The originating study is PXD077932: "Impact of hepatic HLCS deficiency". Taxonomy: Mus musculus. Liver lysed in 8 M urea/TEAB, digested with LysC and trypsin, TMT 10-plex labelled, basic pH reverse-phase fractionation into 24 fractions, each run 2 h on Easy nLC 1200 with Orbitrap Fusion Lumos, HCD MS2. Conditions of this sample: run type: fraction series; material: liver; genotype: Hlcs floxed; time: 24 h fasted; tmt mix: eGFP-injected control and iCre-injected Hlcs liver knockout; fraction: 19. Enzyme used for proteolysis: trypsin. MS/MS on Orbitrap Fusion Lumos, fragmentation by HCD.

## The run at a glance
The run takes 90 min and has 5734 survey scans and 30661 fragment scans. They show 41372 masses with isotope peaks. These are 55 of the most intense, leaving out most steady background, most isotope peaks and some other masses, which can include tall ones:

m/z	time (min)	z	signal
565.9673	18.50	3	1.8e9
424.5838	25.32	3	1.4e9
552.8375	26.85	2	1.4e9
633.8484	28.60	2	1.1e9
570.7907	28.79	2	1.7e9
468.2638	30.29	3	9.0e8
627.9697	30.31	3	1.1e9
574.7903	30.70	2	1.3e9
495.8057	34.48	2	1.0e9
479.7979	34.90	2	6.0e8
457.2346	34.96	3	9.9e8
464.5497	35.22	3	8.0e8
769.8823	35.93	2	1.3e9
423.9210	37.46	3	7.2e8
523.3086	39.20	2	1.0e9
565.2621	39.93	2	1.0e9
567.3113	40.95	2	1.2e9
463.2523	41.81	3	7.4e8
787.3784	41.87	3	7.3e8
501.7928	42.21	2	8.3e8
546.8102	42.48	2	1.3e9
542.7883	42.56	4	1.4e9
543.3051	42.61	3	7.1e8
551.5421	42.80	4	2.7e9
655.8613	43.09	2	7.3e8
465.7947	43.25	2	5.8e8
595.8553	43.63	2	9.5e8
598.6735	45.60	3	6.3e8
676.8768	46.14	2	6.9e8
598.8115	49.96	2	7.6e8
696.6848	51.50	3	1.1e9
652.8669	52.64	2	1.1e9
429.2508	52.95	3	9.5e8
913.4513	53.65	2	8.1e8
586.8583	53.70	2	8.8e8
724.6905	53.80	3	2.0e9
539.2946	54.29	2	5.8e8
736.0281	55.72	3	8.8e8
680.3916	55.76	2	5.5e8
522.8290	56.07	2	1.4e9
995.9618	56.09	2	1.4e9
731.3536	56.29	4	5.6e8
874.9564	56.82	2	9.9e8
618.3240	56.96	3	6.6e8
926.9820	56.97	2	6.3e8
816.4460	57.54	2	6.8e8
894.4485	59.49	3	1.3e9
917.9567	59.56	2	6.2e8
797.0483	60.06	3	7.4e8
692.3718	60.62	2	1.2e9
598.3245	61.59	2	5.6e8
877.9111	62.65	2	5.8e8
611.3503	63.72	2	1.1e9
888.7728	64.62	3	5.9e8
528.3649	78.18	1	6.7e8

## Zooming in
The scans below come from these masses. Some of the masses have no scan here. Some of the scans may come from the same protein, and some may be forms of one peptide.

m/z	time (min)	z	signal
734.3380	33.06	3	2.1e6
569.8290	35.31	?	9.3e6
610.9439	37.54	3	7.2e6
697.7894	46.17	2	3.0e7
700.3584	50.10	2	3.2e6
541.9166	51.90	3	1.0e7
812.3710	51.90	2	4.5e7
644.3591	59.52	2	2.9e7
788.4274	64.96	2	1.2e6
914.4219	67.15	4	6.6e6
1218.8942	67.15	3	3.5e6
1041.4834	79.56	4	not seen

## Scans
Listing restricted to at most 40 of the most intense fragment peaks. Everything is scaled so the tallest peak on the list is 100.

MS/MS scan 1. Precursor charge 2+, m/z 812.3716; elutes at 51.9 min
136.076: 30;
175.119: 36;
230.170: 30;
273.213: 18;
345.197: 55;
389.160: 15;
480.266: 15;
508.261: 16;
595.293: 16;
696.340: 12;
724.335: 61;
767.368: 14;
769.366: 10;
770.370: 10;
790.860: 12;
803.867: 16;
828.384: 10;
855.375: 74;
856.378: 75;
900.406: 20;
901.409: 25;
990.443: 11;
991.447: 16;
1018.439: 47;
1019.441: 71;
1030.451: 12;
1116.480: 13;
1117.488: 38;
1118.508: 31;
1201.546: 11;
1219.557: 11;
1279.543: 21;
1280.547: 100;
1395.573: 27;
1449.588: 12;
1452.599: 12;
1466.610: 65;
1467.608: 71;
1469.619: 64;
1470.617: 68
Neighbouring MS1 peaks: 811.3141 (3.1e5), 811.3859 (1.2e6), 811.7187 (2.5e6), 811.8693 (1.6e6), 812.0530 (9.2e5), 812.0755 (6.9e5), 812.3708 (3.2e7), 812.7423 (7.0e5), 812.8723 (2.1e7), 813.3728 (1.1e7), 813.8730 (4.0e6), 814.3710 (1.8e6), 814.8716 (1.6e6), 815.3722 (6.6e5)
Best candidate: [TMT6plex]-DYSEMYVTC[Carbamidomethyl]AR [0.99]
Peak identities: 136.076 -> imm(Y); 175.119 -> y1; 230.170 -> whole tag; 345.197 -> b1; 389.160 -> y3-NH3; 480.266 -> a2; 508.261 -> b2; 595.293 -> b3; 696.340 -> a4; 724.335 -> b4; 769.366 -> y6; 855.375 -> b5; 856.378 -> b5 isotope; 900.406 -> y7; 990.443 -> a6; 1018.439 -> b6; 1116.480 -> y9; 1279.543 -> y10

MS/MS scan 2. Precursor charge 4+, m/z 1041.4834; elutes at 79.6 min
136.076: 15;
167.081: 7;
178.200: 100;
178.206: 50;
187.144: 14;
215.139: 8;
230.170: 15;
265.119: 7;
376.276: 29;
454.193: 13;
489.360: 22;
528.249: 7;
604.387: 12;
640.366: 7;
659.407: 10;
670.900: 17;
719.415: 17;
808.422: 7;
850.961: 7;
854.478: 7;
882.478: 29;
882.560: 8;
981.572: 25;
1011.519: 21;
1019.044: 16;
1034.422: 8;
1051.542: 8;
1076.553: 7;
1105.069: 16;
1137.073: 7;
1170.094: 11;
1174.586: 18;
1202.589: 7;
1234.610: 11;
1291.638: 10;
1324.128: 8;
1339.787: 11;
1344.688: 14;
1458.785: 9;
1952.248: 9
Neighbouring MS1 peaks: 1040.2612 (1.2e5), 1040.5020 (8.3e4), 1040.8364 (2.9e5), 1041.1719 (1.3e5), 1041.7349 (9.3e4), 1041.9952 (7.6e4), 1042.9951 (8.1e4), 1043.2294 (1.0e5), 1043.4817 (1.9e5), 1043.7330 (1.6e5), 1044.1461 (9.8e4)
Best candidate: no reliable match

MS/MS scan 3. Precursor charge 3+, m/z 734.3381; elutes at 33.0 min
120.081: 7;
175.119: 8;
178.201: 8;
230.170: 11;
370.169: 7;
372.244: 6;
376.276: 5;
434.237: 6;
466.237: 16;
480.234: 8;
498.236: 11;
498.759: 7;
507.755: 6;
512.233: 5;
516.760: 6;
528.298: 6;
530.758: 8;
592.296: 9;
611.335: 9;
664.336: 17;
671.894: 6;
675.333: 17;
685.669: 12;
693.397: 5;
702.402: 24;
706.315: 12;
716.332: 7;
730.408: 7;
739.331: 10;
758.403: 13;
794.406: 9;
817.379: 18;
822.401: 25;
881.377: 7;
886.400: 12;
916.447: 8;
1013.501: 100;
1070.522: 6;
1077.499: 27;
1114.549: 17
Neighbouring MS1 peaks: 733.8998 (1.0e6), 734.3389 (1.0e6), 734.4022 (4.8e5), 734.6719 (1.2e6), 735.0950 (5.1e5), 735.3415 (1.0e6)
Best candidate: [TMT6plex]-SM[Dioxidation]QMFHTPVTSAM[Oxidation]QGDR [0.35]; alternatively something unlisted [0.65]
Peak identities: 120.081 -> imm(F); 175.119 -> y1; 230.170 -> whole tag; 480.234 -> b2; 512.233 -> b6++; 716.332 -> y7-CH4SO; 739.331 -> b4; 817.379 -> y8-CH4SO; 881.377 -> y8; 886.400 -> b5; 916.447 -> y9-CH4SO; 1013.501 -> y10-CH4SO; 1077.499 -> y10; 1114.549 -> y11-CH4SO

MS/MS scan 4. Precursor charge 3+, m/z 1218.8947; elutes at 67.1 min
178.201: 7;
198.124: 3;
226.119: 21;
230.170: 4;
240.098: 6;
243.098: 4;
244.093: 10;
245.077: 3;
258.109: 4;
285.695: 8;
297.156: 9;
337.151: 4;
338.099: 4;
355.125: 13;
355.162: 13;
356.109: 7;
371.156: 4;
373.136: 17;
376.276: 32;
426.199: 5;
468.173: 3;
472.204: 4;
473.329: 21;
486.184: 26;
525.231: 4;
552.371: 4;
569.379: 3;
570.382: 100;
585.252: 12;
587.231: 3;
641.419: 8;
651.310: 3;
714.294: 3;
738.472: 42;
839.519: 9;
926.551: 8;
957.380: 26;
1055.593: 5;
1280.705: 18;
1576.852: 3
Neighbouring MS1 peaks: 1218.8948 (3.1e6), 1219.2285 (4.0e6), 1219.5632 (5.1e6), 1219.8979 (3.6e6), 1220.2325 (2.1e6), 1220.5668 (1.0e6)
Best candidate: [Acetyl]-AEQDVENELLDYDEDEEPQAPQESTPAPPK[TMT6plex] [0.99]
Peak identities: 198.124 -> internal-PQ-CO; 226.119 -> internal-PQ; 230.170 -> whole tag; 240.098 -> internal-EQ-H2O; 243.098 -> b2; 244.093 -> internal-QD; 245.077 -> internal-DE; 258.109 -> internal-EQ; 285.695 -> y3++; 297.156 -> internal-PQA; 337.151 -> internal-EPQ-H2O; 355.125 -> internal-EQD-H2O; 355.162 -> internal-EPQ; 371.156 -> b3; 373.136 -> internal-EQD; 376.276 -> y1; 426.199 -> internal-EPQA; 468.173 -> b4-H2O; 472.204 -> internal-EQDV; 473.329 -> y2; 486.184 -> b4; 552.371 -> y3-H2O; 570.382 -> y3; 585.252 -> b5; 641.419 -> y4; 651.310 -> internal-PQAPQE; 714.294 -> b6; 738.472 -> y5; 839.519 -> y6; 926.551 -> y7; 957.380 -> b8; 1055.593 -> y8; 1280.705 -> y10; 1576.852 -> y13

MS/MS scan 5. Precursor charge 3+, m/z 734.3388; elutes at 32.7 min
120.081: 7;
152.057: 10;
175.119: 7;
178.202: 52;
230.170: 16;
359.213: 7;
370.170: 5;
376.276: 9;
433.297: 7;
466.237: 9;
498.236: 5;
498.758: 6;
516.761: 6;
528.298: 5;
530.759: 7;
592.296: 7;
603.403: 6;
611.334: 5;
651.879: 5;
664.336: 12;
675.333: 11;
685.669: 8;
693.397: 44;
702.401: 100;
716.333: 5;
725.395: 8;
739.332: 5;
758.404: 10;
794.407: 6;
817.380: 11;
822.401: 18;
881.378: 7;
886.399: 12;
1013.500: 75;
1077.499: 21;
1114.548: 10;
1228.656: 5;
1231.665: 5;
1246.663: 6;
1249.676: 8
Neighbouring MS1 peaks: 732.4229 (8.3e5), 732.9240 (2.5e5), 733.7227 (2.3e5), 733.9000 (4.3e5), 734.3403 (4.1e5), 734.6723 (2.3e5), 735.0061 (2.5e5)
Best candidate: [TMT6plex]-SM[Dioxidation]QMFHTPVTSAM[Oxidation]QGDR [0.20]; alternatively [TMT6plex]-SMQM[Dioxidation]FHTPVTSAM[Oxidation]QGDR [0.15]; alternatively something unlisted [0.65]
Peak identities, assuming the first: 120.081 -> imm(F); 175.119 -> y1; 230.170 -> whole tag; 716.333 -> y7-CH4SO; 739.332 -> b4; 817.380 -> y8-CH4SO; 881.378 -> y8; 886.399 -> b5; 1013.500 -> y10-CH4SO; 1077.499 -> y10; 1114.548 -> y11-CH4SO

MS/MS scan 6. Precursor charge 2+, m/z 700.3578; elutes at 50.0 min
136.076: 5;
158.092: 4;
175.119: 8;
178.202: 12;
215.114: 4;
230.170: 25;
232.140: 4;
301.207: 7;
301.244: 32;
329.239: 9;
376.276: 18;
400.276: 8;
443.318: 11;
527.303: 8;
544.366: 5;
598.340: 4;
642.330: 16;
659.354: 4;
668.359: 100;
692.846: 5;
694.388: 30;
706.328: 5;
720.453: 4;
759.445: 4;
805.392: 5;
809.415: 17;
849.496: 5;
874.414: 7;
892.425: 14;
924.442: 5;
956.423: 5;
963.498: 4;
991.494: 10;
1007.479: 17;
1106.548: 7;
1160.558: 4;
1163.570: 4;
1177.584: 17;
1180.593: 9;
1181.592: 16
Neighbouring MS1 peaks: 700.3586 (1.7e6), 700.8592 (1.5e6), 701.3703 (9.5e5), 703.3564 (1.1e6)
Best candidate: [TMT6plex]-VM[Oxidation]DDYSVIGR [0.99]
Peak identities: 136.076 -> imm(Y); 158.092 -> y1-NH3; 175.119 -> y1; 215.114 -> y2-NH3; 230.170 -> whole tag; 232.140 -> y2; 301.244 -> a1; 329.239 -> b1; 527.303 -> b3-CH4SO; 642.330 -> b4-CH4SO; 668.359 -> parent-CH4SO++; 694.388 -> y6; 706.328 -> b4; 805.392 -> b5-CH4SO; 809.415 -> y7; 892.425 -> b6-CH4SO; 924.442 -> y8; 956.423 -> b6; 991.494 -> b7-CH4SO; 1007.479 -> y9-CH4SO

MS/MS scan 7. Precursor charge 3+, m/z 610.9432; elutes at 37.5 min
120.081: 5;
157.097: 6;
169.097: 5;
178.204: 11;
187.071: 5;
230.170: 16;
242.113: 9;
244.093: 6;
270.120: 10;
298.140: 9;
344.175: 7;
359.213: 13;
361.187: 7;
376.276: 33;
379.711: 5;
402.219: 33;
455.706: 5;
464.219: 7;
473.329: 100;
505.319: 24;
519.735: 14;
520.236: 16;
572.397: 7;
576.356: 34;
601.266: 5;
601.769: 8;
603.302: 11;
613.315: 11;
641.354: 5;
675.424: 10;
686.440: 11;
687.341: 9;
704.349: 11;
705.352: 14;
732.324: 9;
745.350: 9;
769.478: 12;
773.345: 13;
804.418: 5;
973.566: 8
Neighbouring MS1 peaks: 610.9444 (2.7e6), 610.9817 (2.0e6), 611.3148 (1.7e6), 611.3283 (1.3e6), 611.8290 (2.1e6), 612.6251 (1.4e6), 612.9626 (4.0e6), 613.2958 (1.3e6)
Best candidate: [TMT6plex]-GDPNC[Carbamidomethyl]HQYFNVHN [0.99]
Peak identities: 120.081 -> imm(F); 230.170 -> whole tag; 270.120 -> y2; 402.219 -> b2; 455.706 -> b6++; 519.735 -> b7++; 520.236 -> b7++ isotope; 601.266 -> b8++; 601.769 -> b8++ isotope; 613.315 -> b4; 745.350 -> a5; 773.345 -> b5

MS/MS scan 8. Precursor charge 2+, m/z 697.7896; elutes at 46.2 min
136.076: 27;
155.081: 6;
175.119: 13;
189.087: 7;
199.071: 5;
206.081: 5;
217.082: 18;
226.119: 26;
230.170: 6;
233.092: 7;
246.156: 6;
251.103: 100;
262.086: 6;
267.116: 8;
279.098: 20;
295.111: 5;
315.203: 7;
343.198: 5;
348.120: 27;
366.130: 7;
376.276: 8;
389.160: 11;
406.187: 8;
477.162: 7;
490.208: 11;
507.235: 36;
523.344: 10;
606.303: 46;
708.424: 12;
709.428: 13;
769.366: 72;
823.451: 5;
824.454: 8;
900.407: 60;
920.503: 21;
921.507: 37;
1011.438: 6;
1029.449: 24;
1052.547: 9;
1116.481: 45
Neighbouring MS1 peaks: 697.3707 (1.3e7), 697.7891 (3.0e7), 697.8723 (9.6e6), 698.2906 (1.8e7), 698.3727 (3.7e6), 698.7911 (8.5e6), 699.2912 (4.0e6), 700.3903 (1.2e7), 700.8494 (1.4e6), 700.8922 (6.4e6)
Compared with scan 1, the neutral mass is about 229.16 Da lighter. The peaks in common include scan 1's y1, y6, y7 and y9. Moved by the same mass: scan 1's b2 to 279.098, b3 to 366.130.
Best candidate: DYSEMYVTC[Carbamidomethyl]AR [0.99]
Peak identities: 136.076 -> imm(Y); 175.119 -> y1; 189.087 -> internal-SE-CO; 199.071 -> internal-SE-H2O; 217.082 -> internal-SE; 246.156 -> y2; 251.103 -> a2; 262.086 -> internal-TC[Carbamidomethyl]; 267.116 -> internal-MY-CO; 279.098 -> b2; 295.111 -> internal-MY; 348.120 -> b3-H2O; 366.130 -> b3; 389.160 -> y3-NH3; 406.187 -> y3; 477.162 -> b4-H2O; 490.208 -> y4-NH3; 507.235 -> y4; 606.303 -> y5; 769.366 -> y6; 900.407 -> y7; 1011.438 -> y8-H2O; 1029.449 -> y8; 1116.481 -> y9

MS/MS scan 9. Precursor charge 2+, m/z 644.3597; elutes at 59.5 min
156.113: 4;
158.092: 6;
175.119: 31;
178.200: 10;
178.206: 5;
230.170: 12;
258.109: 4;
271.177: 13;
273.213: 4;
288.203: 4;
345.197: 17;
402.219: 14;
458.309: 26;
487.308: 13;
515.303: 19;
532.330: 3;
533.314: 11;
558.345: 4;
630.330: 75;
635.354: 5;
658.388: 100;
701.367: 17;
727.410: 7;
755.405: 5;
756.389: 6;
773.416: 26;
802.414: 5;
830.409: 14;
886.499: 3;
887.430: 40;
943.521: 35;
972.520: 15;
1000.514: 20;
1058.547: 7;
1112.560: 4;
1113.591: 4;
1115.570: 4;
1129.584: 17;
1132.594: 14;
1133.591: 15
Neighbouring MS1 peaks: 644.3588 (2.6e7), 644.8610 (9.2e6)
Best candidate: [TMT6plex]-DGLN[Deamidated]AEGLLR [0.99]
Peak identities: 158.092 -> y1-NH3; 175.119 -> y1; 230.170 -> whole tag; 258.109 -> internal-AEG; 271.177 -> y2-NH3; 288.203 -> y2; 345.197 -> b1; 402.219 -> b2; 458.309 -> y4; 487.308 -> a3; 515.303 -> b3; 630.330 -> b4; 635.354 -> parent-H2O++; 658.388 -> y6; 701.367 -> b5; 755.405 -> y7-H2O; 756.389 -> y7-NH3; 773.416 -> y7; 802.414 -> a6; 830.409 -> b6; 886.499 -> y8; 887.430 -> b7; 943.521 -> y9; 972.520 -> a8; 1000.514 -> b8; 1113.591 -> b9

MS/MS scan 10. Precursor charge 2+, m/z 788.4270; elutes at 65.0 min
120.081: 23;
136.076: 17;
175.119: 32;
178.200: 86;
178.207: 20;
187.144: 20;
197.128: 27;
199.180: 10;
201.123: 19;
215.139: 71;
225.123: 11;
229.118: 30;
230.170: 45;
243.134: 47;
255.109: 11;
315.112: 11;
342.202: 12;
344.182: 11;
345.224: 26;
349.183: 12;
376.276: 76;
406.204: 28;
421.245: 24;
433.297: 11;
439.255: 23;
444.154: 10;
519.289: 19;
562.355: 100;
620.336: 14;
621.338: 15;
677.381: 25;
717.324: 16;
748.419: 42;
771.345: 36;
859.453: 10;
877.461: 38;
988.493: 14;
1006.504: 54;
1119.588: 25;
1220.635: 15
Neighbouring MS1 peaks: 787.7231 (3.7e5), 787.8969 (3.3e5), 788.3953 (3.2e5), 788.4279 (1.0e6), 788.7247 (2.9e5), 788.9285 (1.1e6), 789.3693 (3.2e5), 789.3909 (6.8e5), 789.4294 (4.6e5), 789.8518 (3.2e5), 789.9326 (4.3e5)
Best candidate: ELLTLEEADWK[TMT6plex] [0.99]
Peak identities: 215.139 -> a2; 225.123 -> b2-H2O; 230.170 -> whole tag; 243.134 -> b2; 344.182 -> internal-TLE; 376.276 -> y1; 439.255 -> b4-H2O; 562.355 -> y2; 677.381 -> y3; 748.419 -> y4; 859.453 -> y5-H2O; 877.461 -> y5; 988.493 -> y6-H2O; 1006.504 -> y6; 1119.588 -> y7; 1220.635 -> y8

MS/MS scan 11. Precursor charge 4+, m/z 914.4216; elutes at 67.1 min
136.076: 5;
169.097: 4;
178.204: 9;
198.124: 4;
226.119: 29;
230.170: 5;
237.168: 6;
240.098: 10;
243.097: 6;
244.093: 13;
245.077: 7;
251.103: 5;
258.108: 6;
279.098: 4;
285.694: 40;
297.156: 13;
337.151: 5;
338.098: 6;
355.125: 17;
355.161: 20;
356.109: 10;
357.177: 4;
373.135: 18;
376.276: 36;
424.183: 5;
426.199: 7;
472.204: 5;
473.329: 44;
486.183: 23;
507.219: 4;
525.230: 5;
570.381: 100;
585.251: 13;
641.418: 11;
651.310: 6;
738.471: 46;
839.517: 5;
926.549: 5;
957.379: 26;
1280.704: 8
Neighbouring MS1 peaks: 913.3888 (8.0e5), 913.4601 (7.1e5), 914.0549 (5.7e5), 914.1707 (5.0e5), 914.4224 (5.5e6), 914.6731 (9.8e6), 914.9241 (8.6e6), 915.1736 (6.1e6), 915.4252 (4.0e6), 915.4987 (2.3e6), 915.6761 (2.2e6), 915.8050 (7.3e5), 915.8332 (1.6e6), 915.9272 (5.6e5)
The same neutral mass as scan 4, in a different charge state and at about the same time. The peaks in common include that scan's y2, y3, y3++, y4, y5, y6, y7 and y10.
Best candidate: [Acetyl]-AEQDVENELLDYDEDEEPQAPQESTPAPPK[TMT6plex] [0.90]
Peak identities: 136.076 -> imm(Y); 169.097 -> internal-AP; 198.124 -> internal-PQ-CO; 226.119 -> internal-PQ; 230.170 -> whole tag; 237.168 -> y2++; 240.098 -> internal-EQ-H2O; 243.097 -> b2; 244.093 -> internal-QD; 245.077 -> internal-DE; 251.103 -> internal-DY-CO; 258.108 -> internal-EQ; 279.098 -> internal-DY; 285.694 -> y3++; 297.156 -> internal-PQA; 337.151 -> internal-EPQ-H2O; 355.125 -> internal-EQD-H2O; 355.161 -> internal-EPQ; 357.177 -> internal-NEL; 373.135 -> internal-EQD; 376.276 -> y1; 426.199 -> internal-EPQA; 472.204 -> internal-EQDV; 473.329 -> y2; 486.183 -> b4; 570.381 -> y3; 585.251 -> b5; 641.418 -> y4; 651.310 -> internal-PQAPQE; 738.471 -> y5; 839.517 -> y6; 926.549 -> y7; 957.379 -> b8; 1280.704 -> y10

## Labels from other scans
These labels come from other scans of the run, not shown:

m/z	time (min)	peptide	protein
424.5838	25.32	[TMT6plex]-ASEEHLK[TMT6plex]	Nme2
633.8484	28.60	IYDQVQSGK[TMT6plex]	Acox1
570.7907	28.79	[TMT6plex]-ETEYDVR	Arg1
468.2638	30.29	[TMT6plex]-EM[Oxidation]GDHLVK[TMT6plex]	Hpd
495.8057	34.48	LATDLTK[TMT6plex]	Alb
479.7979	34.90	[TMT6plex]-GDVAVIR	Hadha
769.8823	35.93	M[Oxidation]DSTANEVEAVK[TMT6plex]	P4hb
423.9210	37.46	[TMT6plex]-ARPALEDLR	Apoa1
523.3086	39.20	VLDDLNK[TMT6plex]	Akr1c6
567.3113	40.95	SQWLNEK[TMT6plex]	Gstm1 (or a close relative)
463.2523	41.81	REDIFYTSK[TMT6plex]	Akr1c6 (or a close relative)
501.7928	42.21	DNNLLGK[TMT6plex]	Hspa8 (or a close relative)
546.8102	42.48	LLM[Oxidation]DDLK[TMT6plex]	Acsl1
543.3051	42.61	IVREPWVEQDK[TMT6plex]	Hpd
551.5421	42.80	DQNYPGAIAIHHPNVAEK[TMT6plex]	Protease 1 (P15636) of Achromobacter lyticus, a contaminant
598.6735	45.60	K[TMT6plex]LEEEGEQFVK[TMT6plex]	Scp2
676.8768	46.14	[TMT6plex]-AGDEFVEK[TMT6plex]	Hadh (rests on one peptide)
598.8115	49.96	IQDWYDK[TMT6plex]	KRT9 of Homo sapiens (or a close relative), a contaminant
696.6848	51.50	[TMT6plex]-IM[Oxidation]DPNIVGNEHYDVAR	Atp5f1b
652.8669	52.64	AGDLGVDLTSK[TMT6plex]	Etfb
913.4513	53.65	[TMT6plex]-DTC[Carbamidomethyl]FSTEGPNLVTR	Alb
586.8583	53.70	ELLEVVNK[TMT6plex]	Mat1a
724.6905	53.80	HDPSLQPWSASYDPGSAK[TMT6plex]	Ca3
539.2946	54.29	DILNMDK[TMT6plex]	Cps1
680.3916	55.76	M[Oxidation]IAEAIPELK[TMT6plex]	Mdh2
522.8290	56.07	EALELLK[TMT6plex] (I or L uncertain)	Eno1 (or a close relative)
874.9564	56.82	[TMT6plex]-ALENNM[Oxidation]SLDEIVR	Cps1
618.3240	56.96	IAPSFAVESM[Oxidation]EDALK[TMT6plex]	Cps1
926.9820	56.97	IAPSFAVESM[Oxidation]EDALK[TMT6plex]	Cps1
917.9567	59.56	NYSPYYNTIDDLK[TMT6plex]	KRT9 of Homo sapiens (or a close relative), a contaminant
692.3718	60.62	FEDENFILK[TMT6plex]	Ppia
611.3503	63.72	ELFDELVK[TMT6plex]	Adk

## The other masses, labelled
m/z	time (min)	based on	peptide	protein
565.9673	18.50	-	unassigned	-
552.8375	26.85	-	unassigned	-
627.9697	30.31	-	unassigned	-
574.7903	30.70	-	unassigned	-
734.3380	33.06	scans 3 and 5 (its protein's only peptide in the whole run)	[TMT6plex]-SM[Dioxidation]QMFHTPVTSAM[Oxidation]QGDR (only a guess)	Eefsec, if the peptide is right (rests on one peptide)
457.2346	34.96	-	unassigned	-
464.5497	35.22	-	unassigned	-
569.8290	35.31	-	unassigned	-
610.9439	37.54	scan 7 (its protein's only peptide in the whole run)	[TMT6plex]-GDPNC[Carbamidomethyl]HQYFNVHN	Igfbp1 (rests on one peptide)
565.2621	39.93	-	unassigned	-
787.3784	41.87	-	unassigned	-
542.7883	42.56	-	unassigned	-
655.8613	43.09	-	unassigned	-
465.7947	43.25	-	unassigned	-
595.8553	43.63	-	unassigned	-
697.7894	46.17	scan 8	DYSEMYVTC[Carbamidomethyl]AR	Rgn
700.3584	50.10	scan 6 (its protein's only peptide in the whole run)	[TMT6plex]-VM[Oxidation]DDYSVIGR	Eefsec (rests on one peptide)
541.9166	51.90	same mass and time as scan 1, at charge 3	[TMT6plex]-DYSEMYVTC[Carbamidomethyl]AR	Rgn
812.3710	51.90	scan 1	[TMT6plex]-DYSEMYVTC[Carbamidomethyl]AR	Rgn
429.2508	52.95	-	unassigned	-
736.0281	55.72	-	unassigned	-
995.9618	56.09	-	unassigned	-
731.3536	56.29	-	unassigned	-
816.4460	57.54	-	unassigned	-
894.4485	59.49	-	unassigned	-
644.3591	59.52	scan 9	[TMT6plex]-DGLN[Deamidated]AEGLLR	Rgn
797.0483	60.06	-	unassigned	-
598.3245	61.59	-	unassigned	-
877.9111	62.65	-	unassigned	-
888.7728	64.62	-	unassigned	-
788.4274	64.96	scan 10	ELLTLEEADWK[TMT6plex]	Gpld1
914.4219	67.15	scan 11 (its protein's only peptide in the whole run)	[Acetyl]-AEQDVENELLDYDEDEEPQAPQESTPAPPK[TMT6plex]	Ddx39a (rests on one peptide)
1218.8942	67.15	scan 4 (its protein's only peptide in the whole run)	[Acetyl]-AEQDVENELLDYDEDEEPQAPQESTPAPPK[TMT6plex]	Ddx39a (rests on one peptide)
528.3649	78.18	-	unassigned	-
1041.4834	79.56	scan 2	unassigned	-

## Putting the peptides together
- Scans 1, 8 and 9: 2 peptides of Regucalcin (Rgn, Q64374). These scans cover residues 254-274 of its 299 residues.